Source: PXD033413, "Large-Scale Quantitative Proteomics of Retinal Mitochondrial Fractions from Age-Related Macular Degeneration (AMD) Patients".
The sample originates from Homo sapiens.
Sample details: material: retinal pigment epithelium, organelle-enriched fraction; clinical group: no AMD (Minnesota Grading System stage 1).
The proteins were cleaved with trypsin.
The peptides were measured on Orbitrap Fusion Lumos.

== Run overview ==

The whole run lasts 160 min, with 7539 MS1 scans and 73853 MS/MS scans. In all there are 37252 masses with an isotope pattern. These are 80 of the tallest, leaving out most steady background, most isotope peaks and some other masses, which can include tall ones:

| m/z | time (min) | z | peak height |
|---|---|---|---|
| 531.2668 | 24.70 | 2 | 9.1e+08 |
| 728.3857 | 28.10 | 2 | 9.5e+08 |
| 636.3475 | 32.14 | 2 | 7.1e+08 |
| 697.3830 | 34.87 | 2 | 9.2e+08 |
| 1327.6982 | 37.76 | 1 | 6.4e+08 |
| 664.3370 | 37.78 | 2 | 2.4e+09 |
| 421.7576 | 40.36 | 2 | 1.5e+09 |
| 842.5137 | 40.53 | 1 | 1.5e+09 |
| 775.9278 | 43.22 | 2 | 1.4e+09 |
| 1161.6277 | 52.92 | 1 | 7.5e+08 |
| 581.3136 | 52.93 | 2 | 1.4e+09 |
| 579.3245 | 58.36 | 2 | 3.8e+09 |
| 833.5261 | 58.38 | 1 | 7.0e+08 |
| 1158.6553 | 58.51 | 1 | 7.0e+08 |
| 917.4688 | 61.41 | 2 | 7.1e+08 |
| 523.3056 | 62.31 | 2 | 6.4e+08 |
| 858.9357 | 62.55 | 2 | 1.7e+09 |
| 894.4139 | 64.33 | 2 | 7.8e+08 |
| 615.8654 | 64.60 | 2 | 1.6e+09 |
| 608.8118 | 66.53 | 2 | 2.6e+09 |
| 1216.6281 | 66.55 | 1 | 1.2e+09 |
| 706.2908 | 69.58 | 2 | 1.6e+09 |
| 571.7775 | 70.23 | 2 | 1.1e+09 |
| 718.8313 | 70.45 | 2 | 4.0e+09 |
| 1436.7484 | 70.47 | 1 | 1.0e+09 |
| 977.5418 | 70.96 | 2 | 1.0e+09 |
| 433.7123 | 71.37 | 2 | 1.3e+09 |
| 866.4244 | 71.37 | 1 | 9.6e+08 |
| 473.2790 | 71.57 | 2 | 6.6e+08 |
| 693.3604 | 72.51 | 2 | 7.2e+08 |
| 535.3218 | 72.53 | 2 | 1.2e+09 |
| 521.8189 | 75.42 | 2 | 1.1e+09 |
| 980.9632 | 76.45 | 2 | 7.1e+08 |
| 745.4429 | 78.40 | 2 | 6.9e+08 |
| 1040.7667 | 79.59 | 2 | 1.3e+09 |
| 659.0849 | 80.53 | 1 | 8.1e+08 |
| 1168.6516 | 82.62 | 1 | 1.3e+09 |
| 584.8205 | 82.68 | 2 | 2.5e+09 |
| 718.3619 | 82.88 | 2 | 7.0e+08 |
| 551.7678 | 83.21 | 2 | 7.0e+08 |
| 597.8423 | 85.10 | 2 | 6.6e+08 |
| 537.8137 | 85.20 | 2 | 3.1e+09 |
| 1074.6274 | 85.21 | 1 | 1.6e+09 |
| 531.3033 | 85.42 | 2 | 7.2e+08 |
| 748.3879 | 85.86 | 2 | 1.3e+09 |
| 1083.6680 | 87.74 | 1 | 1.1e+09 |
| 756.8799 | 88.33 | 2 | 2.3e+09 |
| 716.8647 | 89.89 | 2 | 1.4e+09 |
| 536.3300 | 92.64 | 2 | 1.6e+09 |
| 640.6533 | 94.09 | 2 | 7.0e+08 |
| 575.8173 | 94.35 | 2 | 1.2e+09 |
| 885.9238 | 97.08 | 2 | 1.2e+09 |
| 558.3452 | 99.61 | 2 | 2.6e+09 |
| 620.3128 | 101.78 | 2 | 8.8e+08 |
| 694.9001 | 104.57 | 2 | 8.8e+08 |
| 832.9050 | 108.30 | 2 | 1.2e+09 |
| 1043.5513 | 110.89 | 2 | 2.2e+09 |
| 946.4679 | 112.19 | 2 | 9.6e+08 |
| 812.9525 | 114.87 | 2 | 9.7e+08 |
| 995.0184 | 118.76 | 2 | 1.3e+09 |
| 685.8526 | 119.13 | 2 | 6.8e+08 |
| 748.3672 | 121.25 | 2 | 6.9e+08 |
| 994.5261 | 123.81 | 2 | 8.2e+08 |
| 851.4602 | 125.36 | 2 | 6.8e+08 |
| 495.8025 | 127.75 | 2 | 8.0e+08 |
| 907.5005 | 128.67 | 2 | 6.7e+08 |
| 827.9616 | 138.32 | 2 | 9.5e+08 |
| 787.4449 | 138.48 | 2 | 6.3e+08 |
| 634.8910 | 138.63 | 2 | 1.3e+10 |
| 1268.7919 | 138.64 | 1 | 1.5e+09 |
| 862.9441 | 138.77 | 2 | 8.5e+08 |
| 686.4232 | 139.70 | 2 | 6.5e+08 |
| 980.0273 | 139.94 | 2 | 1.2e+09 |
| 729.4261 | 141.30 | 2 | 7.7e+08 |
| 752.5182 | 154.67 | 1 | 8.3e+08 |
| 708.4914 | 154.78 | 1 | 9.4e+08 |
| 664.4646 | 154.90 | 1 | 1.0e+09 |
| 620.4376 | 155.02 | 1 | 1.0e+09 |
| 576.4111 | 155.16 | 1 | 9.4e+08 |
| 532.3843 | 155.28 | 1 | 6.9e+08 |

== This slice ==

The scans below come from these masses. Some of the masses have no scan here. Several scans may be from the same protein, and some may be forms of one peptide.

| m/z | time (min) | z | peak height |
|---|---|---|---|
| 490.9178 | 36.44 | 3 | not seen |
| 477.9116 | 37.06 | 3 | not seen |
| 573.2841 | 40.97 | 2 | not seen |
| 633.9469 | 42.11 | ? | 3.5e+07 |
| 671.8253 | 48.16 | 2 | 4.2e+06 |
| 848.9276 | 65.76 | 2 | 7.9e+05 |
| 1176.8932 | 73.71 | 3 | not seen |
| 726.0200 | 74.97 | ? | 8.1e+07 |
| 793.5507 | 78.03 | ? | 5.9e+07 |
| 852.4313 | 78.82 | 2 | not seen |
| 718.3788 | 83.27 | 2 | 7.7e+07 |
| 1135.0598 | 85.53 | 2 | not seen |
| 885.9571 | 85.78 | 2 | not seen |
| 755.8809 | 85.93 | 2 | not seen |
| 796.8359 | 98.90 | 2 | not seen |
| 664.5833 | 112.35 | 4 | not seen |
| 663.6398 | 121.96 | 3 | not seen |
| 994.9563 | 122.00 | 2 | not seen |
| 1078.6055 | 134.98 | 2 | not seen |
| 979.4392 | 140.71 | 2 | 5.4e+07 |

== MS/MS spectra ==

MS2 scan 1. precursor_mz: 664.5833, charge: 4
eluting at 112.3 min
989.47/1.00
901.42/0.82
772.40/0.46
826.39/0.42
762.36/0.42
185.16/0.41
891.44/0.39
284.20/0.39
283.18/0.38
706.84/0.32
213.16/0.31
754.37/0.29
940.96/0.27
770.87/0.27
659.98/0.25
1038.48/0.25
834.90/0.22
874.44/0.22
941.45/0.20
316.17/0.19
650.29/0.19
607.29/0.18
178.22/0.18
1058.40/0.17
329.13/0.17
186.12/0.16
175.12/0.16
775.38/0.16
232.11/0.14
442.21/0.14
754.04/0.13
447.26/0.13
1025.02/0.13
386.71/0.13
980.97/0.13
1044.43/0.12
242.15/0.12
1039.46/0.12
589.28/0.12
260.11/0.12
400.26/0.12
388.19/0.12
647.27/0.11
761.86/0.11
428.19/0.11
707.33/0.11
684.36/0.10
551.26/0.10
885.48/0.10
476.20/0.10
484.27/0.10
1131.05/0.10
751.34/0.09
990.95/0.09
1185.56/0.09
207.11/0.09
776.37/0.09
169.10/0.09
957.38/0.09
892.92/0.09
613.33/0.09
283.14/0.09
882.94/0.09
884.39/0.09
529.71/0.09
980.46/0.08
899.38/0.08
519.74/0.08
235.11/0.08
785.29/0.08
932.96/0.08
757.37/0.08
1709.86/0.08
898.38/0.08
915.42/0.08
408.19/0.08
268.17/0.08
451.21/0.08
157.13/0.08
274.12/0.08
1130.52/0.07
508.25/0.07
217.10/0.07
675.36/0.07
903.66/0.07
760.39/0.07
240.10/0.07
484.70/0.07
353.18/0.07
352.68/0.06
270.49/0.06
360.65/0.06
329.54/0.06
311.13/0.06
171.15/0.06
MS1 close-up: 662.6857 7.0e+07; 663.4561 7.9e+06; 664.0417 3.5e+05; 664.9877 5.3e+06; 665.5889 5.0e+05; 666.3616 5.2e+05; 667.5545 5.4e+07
Annotated peaks:
- 400.26: y3
- 901.42: y7
- 451.21: y7^2
- 1038.48: y8
- 519.74: y8^2
- 1185.56: y9
- 650.29: y10^2
- 706.84: y11^2
- 770.87: y12^2
- 834.90: y13^2
- 891.44: y14^2
- 1025.02: y17^2
- 235.11: b2
- 447.26: b4
- 607.29: b5
- 775.38: b7
- 874.44: b8
- 884.39: y7-NH3
- 442.21: y7-H2O^2
- 761.86: y12-H2O^2
- 762.36: y12-NH3^2
- 826.39: y13-NH3^2
- 882.94: y14-NH3^2
- 217.10: b2-H2O
- 316.17: b3-H2O
- 589.28: b5-H2O
- 757.37: b7-H2O
- 207.11: a2
- 268.17: int PAV
- 284.20: int AVL
- 329.13: int C(cam)PA
- 428.19: int C(cam)PAV
Top hit: FSVIC(cam)PAVLQQLNFHPC(cam)EDRPK (0.99)
From: Metal cation symporter ZIP8 (SLC39A8, Q9C0K1)

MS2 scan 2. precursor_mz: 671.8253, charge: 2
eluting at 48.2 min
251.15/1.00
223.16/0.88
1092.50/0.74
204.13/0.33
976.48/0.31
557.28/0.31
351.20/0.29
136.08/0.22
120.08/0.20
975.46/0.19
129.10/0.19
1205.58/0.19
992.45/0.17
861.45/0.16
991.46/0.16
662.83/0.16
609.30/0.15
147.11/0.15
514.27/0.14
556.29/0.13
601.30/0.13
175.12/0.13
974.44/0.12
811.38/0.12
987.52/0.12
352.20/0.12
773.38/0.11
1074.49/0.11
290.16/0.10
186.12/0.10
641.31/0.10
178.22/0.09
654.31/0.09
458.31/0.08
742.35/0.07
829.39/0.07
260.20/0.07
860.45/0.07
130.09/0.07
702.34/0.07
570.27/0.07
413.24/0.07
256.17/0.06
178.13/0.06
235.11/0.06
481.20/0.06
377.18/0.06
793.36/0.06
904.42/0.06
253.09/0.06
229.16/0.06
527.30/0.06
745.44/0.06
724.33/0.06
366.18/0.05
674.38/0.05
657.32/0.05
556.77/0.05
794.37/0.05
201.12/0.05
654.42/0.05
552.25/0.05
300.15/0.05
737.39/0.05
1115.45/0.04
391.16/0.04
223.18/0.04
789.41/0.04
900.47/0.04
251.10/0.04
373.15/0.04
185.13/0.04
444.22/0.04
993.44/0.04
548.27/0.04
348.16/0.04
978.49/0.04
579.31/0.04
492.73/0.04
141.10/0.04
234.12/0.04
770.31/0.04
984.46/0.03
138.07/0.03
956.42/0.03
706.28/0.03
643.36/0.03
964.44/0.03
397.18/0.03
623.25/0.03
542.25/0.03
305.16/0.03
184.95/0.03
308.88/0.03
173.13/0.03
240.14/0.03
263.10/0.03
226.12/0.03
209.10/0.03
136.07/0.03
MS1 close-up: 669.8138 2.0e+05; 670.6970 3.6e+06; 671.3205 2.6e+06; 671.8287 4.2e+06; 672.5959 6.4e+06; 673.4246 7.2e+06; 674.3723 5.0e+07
Annotated peaks:
- 147.11: y1
- 204.13: y2
- 351.20: y3
- 514.27: y4
- 601.30: y5
- 702.34: y6
- 773.38: y7
- 904.42: y8
- 991.46: y9
- 1092.50: y10
- 1205.58: y11
- 251.15: b2
- 352.20: b3
- 570.27: b5
- 641.31: b6
- 742.35: b7
- 829.39: b8
- 992.45: b9
- 129.10: y1-H2O
- 130.09: y1-NH3
- 186.12: y2-H2O
- 1074.49: y10-H2O
- 552.25: b5-H2O
- 811.38: b8-H2O
- 974.44: b9-H2O
- 223.16: a2
- 662.83: parent-H2O^2
- 251.10: int SY
- 391.16: int TSMA
- 120.08: immonium F
- 136.08: immonium Y
Top hit: HLTSMATSYFGK (0.99)
From: Golgi apparatus membrane protein TVP23 homolog B (TVP23B, Q9NYZ1) (or a close relative)

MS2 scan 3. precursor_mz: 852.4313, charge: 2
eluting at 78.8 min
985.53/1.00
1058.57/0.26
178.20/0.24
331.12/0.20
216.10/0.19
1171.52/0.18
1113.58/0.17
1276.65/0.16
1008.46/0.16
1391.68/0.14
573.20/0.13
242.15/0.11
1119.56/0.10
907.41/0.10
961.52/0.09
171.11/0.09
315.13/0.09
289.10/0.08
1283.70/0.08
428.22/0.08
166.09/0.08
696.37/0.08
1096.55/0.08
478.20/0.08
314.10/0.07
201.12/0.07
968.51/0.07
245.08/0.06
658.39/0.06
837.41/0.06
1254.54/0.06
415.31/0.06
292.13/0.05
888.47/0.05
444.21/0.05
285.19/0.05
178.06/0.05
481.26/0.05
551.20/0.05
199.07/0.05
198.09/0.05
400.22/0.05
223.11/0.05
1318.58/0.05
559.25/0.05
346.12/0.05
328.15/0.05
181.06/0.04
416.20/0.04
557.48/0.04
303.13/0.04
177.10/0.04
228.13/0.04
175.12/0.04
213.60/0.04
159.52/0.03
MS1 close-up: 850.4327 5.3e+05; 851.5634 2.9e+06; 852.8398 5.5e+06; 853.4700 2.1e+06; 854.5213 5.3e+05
Annotated peaks:
- 415.31: y3
- 658.39: y5
- 888.47: y7
- 985.53: y8
- 1113.58: y9
- 1276.65: y10
- 1391.68: y11
- 171.11: b2
- 242.15: b3
- 428.22: b5
- 285.19: y2-NH3
- 968.51: y8-NH3
- 1096.55: y9-NH3
- 315.13: int GAAD
- 478.20: int ADYQ
Top hit: IGAADYQPTEQDILR(me) (0.70) / IGAADYQPTEQD(me)ILR (0.15) / anything else (0.15)
From: Guanine nucleotide-binding protein G(o) subunit alpha (GNAO1, P09471), if the peptide is right

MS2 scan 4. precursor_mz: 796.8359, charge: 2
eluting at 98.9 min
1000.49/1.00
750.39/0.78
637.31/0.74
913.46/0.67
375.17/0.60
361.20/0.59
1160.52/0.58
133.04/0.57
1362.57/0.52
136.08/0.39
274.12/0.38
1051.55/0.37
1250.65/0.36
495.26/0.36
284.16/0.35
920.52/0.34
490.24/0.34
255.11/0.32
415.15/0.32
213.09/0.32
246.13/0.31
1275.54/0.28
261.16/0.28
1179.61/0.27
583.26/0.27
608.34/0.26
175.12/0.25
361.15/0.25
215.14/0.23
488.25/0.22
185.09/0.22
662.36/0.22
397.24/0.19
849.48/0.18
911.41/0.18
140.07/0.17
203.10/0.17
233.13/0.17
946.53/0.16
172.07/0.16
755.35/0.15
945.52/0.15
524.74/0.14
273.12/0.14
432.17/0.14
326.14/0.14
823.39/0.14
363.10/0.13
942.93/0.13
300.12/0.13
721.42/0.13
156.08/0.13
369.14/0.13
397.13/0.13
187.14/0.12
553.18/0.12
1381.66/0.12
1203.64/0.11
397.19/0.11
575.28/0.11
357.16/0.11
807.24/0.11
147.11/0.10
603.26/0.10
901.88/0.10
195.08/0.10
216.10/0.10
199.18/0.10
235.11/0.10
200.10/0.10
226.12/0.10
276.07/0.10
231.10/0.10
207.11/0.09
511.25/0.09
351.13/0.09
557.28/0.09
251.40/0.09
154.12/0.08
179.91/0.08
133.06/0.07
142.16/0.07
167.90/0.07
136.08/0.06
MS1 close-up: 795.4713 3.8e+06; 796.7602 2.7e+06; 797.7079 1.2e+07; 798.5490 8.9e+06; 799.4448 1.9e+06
Annotated peaks:
- 175.12: y1
- 361.20: y2
- 490.24: y3
- 637.31: y4
- 750.39: y5
- 913.46: y6
- 1000.49: y7
- 1160.52: y8
- 1275.54: y9
- 1362.57: y10
- 231.10: b2
- 213.09: b2-H2O
- 300.12: b3-H2O
- 415.15: b4-H2O
- 203.10: a2
- 363.10: int SDC(cam)
- 133.04: immonium C(cam)
- 136.08: immonium Y
Top hit: ETSDC(cam)SYLFEWR (0.99)
From: Cation-independent mannose-6-phosphate receptor (IGF2R, P11717)

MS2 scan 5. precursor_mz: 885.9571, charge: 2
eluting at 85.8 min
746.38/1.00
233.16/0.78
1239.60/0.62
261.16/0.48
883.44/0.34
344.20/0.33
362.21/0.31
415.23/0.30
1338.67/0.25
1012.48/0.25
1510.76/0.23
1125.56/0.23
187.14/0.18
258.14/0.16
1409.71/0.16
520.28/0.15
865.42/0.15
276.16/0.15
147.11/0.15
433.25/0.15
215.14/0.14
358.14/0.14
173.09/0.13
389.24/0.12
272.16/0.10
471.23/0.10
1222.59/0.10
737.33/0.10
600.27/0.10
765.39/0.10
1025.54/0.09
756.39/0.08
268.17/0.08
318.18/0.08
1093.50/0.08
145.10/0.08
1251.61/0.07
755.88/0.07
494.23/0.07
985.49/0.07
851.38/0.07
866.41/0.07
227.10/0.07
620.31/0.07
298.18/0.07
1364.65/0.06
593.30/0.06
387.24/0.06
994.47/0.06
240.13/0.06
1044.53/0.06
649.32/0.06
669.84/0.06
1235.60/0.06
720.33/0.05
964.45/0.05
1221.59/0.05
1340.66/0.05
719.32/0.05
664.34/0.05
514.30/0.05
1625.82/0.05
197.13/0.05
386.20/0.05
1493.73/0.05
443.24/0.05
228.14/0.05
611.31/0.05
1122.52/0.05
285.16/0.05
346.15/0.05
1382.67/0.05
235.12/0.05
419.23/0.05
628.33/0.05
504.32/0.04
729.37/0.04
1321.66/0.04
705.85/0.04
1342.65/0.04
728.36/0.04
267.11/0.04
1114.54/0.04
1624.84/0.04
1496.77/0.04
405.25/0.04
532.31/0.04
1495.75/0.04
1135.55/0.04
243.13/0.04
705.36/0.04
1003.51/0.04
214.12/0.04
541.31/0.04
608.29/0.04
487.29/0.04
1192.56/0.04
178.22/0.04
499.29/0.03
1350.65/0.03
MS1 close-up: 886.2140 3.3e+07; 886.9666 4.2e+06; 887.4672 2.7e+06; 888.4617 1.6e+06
Annotated peaks:
- 147.11: y1
- 276.16: y2
- 389.24: y3
- 520.28: y4
- 649.32: y5
- 746.38: y6
- 883.44: y7
- 1012.48: y8
- 1125.56: y9
- 1239.60: y10
- 620.31: y10^2
- 1338.67: y11
- 669.84: y11^2
- 1409.71: y12
- 705.36: y12^2
- 1510.76: y13
- 755.88: y13^2
- 261.16: b2
- 362.21: b3
- 433.25: b4
- 532.31: b5
- 1025.54: b9
- 1382.67: b12
- 1495.75: b13
- 258.14: y2-H2O
- 728.36: y6-H2O
- 865.42: y7-H2O
- 866.41: y7-NH3
- 994.47: y8-H2O
- 1221.59: y10-H2O
- 1222.59: y10-NH3
- 1321.66: y11-NH3
- 1493.73: y13-NH3
- 344.20: b3-H2O
- 415.23: b4-H2O
- 514.30: b5-H2O
- 1364.65: b12-H2O
- 233.16: a2
- 405.25: a4
- 504.32: a5
- 145.10: int TA-CO
- 173.09: int TA
- 187.14: int LT-CO
- 197.13: int LT-H2O
- 214.12: int VN
- 215.14: int LT
- 227.10: int PE
- 228.14: int NL
- 235.12: int HP
- 243.13: int LE
- 267.11: int EH
- 272.16: int TAV
- 285.16: int AVN
- 358.14: int PEM
- 386.20: int TAVN
- 471.23: int PEML
- 494.23: int NLEH
- 600.27: int PEMLE
- 756.39: y13^2 M+1
Top hit: FLTAVNLEHPEMLEK (0.99)
From: Glutathione S-transferase kappa 1 (GSTK1, Q9Y2Q3)

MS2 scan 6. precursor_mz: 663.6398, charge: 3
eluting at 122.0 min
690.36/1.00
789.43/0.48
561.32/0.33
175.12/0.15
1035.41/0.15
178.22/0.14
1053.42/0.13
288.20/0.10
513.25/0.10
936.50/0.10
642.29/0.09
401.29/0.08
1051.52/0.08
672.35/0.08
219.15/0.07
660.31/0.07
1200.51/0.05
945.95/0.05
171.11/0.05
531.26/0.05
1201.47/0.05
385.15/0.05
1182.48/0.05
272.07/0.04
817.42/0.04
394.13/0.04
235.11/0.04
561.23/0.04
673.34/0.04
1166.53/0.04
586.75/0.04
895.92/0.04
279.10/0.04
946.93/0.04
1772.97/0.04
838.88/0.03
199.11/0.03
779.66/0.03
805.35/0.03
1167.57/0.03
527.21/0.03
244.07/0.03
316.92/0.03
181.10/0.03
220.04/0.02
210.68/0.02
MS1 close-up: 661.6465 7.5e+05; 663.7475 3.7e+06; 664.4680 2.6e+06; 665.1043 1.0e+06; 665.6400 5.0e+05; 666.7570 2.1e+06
Annotated peaks:
- 175.12: y1
- 288.20: y2
- 401.29: y3
- 561.32: y4
- 690.36: y5
- 789.43: y6
- 936.50: y7
- 1051.52: y8
- 531.26: b4
- 660.31: b5
- 1053.42: b8
- 527.21: b8^2
- 672.35: y5-H2O
- 673.34: y5-NH3
- 272.07: b2-H2O
- 513.25: b4-H2O
- 642.29: b5-H2O
- 805.35: b6-H2O
- 1035.41: b8-H2O
- 1182.48: b9-H2O
- 279.10: int YD
- 394.13: int YDD
Top hit: EC(cam)KIEYDDFVEC(cam)LLR (0.99)
From: NADH dehydrogenase [ubiquinone] iron-sulfur protein 5 (NDUFS5, O43920)

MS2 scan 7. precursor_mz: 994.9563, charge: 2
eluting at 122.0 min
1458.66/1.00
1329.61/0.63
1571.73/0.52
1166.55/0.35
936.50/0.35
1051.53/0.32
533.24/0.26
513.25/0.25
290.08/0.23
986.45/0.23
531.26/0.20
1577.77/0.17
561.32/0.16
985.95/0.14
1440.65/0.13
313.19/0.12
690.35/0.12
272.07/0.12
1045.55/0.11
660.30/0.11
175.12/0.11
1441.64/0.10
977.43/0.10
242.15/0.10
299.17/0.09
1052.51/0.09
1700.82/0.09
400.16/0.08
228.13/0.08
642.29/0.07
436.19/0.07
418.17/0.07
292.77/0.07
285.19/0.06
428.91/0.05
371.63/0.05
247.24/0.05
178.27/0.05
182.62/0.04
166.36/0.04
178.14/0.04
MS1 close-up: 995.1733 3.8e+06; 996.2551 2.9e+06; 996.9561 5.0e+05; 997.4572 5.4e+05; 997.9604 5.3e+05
Same neutral mass as scan 6, at another charge and at about the same time. The peaks in common include scan 6's b4, b5, y1, y4, y5, y7 and y8.
Annotated peaks:
- 175.12: y1
- 561.32: y4
- 690.35: y5
- 936.50: y7
- 1051.53: y8
- 1166.55: y9
- 1329.61: y10
- 1458.66: y11
- 1571.73: y12
- 290.08: b2
- 418.17: b3
- 531.26: b4
- 660.30: b5
- 1440.65: y11-H2O
- 1441.64: y11-NH3
- 272.07: b2-H2O
- 400.16: b3-H2O
- 513.25: b4-H2O
- 642.29: b5-H2O
- 985.95: parent-H2O^2
- 986.45: parent-NH3^2
Top hit: EC(cam)KIEYDDFVEC(cam)LLR (0.99)
From: NADH dehydrogenase [ubiquinone] iron-sulfur protein 5 (NDUFS5, O43920)

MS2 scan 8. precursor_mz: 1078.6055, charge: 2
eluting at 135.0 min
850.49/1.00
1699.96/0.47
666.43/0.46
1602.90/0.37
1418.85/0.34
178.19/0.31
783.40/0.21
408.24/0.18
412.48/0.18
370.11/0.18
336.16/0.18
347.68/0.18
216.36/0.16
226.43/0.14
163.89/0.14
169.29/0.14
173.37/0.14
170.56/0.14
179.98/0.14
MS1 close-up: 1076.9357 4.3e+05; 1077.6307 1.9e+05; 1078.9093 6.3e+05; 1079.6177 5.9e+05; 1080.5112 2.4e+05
Annotated peaks:
- 666.43: y6
- 1418.85: y14
- 1602.90: y16
- 1699.96: y17
- 850.49: y17^2
Top hit: VAAQSPPSPASAEALLPALPLR (0.60) / anything else (0.40)
From: Centrosomal protein of 170 kDa protein B (CEP170B, Q9Y4F5), if the peptide is right

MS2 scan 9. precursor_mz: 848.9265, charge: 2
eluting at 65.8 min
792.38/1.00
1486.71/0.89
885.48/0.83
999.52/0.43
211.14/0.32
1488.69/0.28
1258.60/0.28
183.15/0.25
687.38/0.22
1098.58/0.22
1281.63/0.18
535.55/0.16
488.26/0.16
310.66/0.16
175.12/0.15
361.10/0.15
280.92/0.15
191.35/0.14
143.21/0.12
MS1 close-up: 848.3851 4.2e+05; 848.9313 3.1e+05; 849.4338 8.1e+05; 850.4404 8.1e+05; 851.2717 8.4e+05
Annotated peaks:
- 175.12: y1
- 687.38: y7
- 885.48: y9
- 999.52: y10
- 1098.58: y11
- 1258.60: y12
- 1486.71: y14
- 792.38: y15^2
- 211.14: b2
- 183.15: a2
Top hit: LPPMC(cam)VNPTPGGTISR (0.99)
From: ATP-dependent RNA helicase DHX30 (DHX30, Q7L2E3)

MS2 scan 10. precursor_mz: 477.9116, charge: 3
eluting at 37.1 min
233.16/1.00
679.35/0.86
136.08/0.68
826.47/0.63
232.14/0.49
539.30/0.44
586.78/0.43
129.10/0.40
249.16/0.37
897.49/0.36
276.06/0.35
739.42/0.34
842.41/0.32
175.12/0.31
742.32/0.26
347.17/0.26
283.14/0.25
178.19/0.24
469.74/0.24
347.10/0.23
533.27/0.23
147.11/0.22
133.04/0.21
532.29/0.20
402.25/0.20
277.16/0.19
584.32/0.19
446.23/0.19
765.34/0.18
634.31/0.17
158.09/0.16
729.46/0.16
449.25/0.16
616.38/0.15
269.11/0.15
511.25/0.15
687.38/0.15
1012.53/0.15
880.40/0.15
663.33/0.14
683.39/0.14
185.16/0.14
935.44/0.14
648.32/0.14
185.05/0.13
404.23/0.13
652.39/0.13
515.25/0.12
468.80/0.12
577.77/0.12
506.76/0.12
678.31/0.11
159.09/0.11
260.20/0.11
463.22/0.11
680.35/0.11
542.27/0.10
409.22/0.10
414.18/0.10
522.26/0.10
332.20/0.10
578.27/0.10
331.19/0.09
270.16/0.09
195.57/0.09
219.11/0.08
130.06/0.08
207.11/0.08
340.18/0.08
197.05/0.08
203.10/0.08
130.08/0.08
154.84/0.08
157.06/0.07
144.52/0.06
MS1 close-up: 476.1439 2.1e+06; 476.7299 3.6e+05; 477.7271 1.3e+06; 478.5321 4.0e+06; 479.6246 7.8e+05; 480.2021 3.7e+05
Annotated peaks:
- 175.12: y1
- 232.14: y2
- 347.17: y3
- 446.23: y4
- 533.27: y5
- 634.31: y6
- 584.32: b5
- 683.39: b6
- 158.09: y1-NH3
- 515.25: y5-H2O
- 159.09: immonium W
Top hit: KPWTAVDTSVDGR (0.99)
From: Cation-independent mannose-6-phosphate receptor (IGF2R, P11717)

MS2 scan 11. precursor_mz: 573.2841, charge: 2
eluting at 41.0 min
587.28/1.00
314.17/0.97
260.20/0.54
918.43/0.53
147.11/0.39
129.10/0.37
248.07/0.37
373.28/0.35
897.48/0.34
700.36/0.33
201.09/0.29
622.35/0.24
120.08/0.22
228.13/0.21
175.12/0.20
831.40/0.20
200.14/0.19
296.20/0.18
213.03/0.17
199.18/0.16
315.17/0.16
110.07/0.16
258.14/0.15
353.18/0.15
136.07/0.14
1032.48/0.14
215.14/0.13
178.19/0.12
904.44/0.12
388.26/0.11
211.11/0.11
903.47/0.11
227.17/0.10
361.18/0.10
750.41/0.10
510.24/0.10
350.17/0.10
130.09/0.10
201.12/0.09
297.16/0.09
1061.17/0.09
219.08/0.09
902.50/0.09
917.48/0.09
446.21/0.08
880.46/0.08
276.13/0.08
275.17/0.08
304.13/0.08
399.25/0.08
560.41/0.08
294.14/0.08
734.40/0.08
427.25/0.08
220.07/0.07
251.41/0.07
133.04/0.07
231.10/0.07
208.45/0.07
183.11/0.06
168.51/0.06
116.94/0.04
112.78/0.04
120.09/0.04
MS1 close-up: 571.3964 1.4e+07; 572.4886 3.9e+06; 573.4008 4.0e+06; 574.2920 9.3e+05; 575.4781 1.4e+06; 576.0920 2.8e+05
Annotated peaks:
- 175.12: y1
- 361.18: y3
- 587.28: y5
- 294.14: y5^2
- 700.36: y6
- 831.40: y7
- 918.43: y8
- 1032.48: y9
- 228.13: b2
- 315.17: b3
- 446.21: b4
- 211.11: b2-NH3
- 297.16: b3-H2O
- 200.14: a2
Top hit: LNSMLPEGER (0.99)
From: BLOC-1-related complex subunit 5 (BORCS5, Q969J3)

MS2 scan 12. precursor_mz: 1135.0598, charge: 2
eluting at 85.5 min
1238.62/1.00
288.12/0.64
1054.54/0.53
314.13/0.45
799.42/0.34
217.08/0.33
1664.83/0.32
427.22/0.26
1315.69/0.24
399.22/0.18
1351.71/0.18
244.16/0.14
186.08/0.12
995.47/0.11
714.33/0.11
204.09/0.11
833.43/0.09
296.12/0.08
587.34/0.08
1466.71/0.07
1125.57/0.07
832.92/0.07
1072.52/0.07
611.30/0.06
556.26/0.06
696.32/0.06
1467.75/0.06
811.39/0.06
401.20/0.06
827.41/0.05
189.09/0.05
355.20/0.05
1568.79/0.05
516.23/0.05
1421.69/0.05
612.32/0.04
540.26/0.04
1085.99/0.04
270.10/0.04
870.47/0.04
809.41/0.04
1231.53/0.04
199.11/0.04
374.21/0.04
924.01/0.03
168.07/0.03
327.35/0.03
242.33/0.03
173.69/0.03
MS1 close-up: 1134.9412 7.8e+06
Annotated peaks: nothing assigned
Top hit: unidentified

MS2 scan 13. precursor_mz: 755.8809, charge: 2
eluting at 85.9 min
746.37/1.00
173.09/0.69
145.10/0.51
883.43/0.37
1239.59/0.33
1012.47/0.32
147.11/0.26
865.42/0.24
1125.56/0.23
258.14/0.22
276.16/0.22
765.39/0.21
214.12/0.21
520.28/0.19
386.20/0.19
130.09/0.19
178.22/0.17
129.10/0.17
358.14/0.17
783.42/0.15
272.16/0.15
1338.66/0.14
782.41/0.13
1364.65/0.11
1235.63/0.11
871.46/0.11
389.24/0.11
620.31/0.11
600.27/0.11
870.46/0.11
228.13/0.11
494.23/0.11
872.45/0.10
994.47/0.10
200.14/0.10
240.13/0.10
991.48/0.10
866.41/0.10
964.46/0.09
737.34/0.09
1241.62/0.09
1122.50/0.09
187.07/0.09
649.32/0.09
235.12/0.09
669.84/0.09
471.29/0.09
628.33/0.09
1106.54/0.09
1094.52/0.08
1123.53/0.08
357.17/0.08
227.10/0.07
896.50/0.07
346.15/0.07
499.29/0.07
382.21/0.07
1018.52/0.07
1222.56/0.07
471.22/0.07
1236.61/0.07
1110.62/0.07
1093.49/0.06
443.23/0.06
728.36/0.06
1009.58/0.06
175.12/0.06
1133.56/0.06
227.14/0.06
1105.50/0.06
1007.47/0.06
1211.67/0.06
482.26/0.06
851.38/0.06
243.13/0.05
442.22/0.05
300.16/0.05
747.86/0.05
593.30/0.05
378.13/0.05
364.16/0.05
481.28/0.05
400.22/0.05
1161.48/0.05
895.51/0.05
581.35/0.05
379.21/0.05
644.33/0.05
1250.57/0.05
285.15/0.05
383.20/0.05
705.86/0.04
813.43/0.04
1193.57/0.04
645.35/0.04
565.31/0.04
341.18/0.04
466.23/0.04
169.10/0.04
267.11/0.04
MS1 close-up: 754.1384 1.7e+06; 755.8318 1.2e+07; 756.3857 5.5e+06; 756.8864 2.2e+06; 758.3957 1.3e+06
Compared with scan 5, the neutral mass is about 260.15 Da lighter. The peaks in common include scan 5's y6, y7, y8, y9, y10, y10^2, y11 and y11^2. Moved by the same mass: scan 5's b4 to 173.09 (b2 here), b5 to 272.16 (b3 here), b9 to 765.39 (b7 here), b12 to 1122.50 (b10 here).
Annotated peaks:
- 147.11: y1
- 276.16: y2
- 389.24: y3
- 520.28: y4
- 649.32: y5
- 746.37: y6
- 883.43: y7
- 442.22: y7^2
- 1012.47: y8
- 1125.56: y9
- 1239.59: y10
- 620.31: y10^2
- 1338.66: y11
- 669.84: y11^2
- 173.09: b2
- 272.16: b3
- 386.20: b4
- 499.29: b5
- 628.33: b6
- 765.39: b7
- 383.20: b7^2
- 991.48: b9
- 1122.50: b10
- 1364.65: b12
- 129.10: y1-H2O
- 130.09: y1-NH3
- 258.14: y2-H2O
- 728.36: y6-H2O
- 865.42: y7-H2O
- 866.41: y7-NH3
- 994.47: y8-H2O
- 1222.56: y10-NH3
- 481.28: b5-H2O
- 482.26: b5-NH3
- 1105.50: b10-NH3
- 145.10: a2
- 471.29: a5
- 200.14: int NL-CO
- 214.12: int VN
- 227.10: int PE
- 228.13: int NL
- 235.12: int HP
- 243.13: int LE
- 267.11: int EH
- 285.15: int AVN
- 346.15: int EHP-H2O
- 357.17: int NLE
- 358.14: int PEM
- 364.16: int EHP
- 471.22: int PEML
- 494.23: int NLEH
- 600.27: int PEMLE
Top hit: TAVNLEHPEMLEK (0.99)
From: Glutathione S-transferase kappa 1 (GSTK1, Q9Y2Q3)

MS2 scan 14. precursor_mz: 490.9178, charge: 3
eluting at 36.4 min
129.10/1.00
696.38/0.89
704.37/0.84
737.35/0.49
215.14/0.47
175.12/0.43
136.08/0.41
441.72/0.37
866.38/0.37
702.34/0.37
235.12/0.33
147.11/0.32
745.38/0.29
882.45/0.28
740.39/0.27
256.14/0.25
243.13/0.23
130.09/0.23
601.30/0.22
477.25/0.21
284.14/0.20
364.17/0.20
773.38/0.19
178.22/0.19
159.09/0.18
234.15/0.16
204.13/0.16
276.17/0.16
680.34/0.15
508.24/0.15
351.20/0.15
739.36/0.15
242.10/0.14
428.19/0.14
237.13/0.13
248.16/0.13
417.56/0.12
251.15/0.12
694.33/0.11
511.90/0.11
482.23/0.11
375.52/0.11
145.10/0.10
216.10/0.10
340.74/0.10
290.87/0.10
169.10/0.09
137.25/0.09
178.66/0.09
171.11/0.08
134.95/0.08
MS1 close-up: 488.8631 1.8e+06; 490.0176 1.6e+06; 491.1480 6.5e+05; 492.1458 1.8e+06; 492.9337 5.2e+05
Against scan 2, this peptide measures about 128.10 Da heavier. Recurring here: scan 2's y1, y2, y3, y5, y6 and y7.
Annotated peaks:
- 147.11: y1
- 204.13: y2
- 351.20: y3
- 601.30: y5
- 702.34: y6
- 773.38: y7
- 129.10: y1-H2O
- 130.09: y1-NH3
- 136.08: immonium Y
Top hit: KHLTSMATSYFGK (0.99)
From: Golgi apparatus membrane protein TVP23 homolog B (TVP23B, Q9NYZ1) (or a close relative)

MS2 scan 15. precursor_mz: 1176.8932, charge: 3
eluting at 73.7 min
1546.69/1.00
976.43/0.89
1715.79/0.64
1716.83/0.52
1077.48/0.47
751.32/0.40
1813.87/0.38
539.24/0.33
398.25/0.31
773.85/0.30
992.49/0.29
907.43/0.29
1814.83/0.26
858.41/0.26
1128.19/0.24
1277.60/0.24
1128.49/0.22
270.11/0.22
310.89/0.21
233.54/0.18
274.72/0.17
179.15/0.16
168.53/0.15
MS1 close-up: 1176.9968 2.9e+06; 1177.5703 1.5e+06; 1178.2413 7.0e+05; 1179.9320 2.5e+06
Annotated peaks:
- 539.24: y4
- 751.32: y6
- 976.43: y8
- 1077.48: y9
- 1277.60: y11
- 1546.69: y14
- 773.85: y14^2
- 1716.83: y16
- 1813.87: y17
- 907.43: y17^2
- 398.25: b3
- 1715.79: b16
- 858.41: b16^2
Top hit: LQRPPPEGPESPETAEPGLPGDTVTPQPDC(cam)GFR (0.90)
From: Protein phosphatase 1 regulatory subunit 16A (PPP1R16A, Q96I34)

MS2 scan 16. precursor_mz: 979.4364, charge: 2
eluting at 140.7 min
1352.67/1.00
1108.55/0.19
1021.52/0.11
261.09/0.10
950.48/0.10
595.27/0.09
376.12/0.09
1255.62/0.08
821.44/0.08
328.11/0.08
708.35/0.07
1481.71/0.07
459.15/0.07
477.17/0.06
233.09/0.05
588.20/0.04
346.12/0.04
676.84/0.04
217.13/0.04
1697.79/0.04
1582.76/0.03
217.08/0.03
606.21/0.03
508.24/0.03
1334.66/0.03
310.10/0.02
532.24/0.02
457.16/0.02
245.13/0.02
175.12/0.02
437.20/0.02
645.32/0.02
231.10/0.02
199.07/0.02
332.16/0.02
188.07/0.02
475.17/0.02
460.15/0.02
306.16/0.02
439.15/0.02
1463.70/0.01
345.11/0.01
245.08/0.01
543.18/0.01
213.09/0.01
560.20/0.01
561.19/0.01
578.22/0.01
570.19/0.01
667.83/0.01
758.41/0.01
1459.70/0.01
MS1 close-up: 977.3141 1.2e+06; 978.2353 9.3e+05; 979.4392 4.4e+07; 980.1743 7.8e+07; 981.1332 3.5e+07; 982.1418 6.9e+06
Annotated peaks:
- 175.12: y1
- 306.16: y2
- 437.20: y3
- 508.24: y4
- 595.27: y5
- 708.35: y6
- 821.44: y7
- 950.48: y8
- 1021.52: y9
- 1108.55: y10
- 1255.62: y11
- 1352.67: y12
- 676.84: y12^2
- 1481.71: y13
- 1582.76: y14
- 1697.79: y15
- 261.09: b2
- 376.12: b3
- 477.17: b4
- 606.21: b5
- 1334.66: y12-H2O
- 667.83: y12-H2O^2
- 1463.70: y13-H2O
- 459.15: b4-H2O
- 588.20: b5-H2O
- 233.09: a2
- 199.07: int DT-H2O
- 213.09: int TE-H2O
- 217.08: int DT
- 217.13: int PF-CO
- 231.10: int TE
- 245.08: int ED
- 245.13: int PF
- 328.11: int EDT-H2O
- 332.16: int PFS
- 346.12: int EDT
- 475.17: int EDTE
- 532.24: int PFSAE
- 645.32: int PFSAEL
Top hit: MEDTEPFSAELLSAMMR (0.99)
From: Guanine nucleotide-binding protein G(o) subunit alpha (GNAO1, P09471)

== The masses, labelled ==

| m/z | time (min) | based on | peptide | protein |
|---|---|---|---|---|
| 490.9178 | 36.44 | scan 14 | KHLTSMATSYFGK | TVP23B (or a close relative) |
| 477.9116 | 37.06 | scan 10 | KPWTAVDTSVDGR | IGF2R |
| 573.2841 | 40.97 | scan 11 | LNSMLPEGER | BORCS5 |
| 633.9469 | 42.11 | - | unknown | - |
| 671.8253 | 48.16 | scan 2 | HLTSMATSYFGK | TVP23B (or a close relative) |
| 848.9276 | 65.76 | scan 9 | LPPMC(cam)VNPTPGGTISR | DHX30 |
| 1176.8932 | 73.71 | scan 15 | LQRPPPEGPESPETAEPGLPGDTVTPQPDC(cam)GFR | PPP1R16A |
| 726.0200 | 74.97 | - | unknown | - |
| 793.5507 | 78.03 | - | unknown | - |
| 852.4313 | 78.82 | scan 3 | IGAADYQPTEQDILR(me) (uncertain) | GNAO1, if the peptide is right |
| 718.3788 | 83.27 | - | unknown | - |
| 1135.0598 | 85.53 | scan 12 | unknown | - |
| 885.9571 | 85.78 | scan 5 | FLTAVNLEHPEMLEK | GSTK1 |
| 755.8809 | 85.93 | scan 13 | TAVNLEHPEMLEK | GSTK1 |
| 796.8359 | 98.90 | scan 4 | ETSDC(cam)SYLFEWR | IGF2R |
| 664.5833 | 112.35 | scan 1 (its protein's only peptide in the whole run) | FSVIC(cam)PAVLQQLNFHPC(cam)EDRPK | SLC39A8 (rests on one peptide) |
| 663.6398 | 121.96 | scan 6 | EC(cam)KIEYDDFVEC(cam)LLR | NDUFS5 |
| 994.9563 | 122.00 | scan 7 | EC(cam)KIEYDDFVEC(cam)LLR | NDUFS5 |
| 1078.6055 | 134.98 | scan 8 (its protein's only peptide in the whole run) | VAAQSPPSPASAEALLPALPLR (uncertain) | CEP170B, if the peptide is right (rests on one peptide) |
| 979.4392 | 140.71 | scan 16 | MEDTEPFSAELLSAMMR | GNAO1 |

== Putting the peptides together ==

- Scans 2 and 14: 2 peptides of Golgi apparatus membrane protein TVP23 homolog B (TVP23B, Q9NYZ1). These scans cover residues 180-192 of its 205 residues. Each could also come from a close relative.
- Scans 4 and 10: 2 peptides of Cation-independent mannose-6-phosphate receptor (IGF2R, P11717). These scans cover residues 1104-1116 and 1345-1356 of its 2491 residues.
- Scans 5 and 13: 2 peptides of Glutathione S-transferase kappa 1 (GSTK1, Q9Y2Q3). These scans cover residues 102-116 of its 226 residues.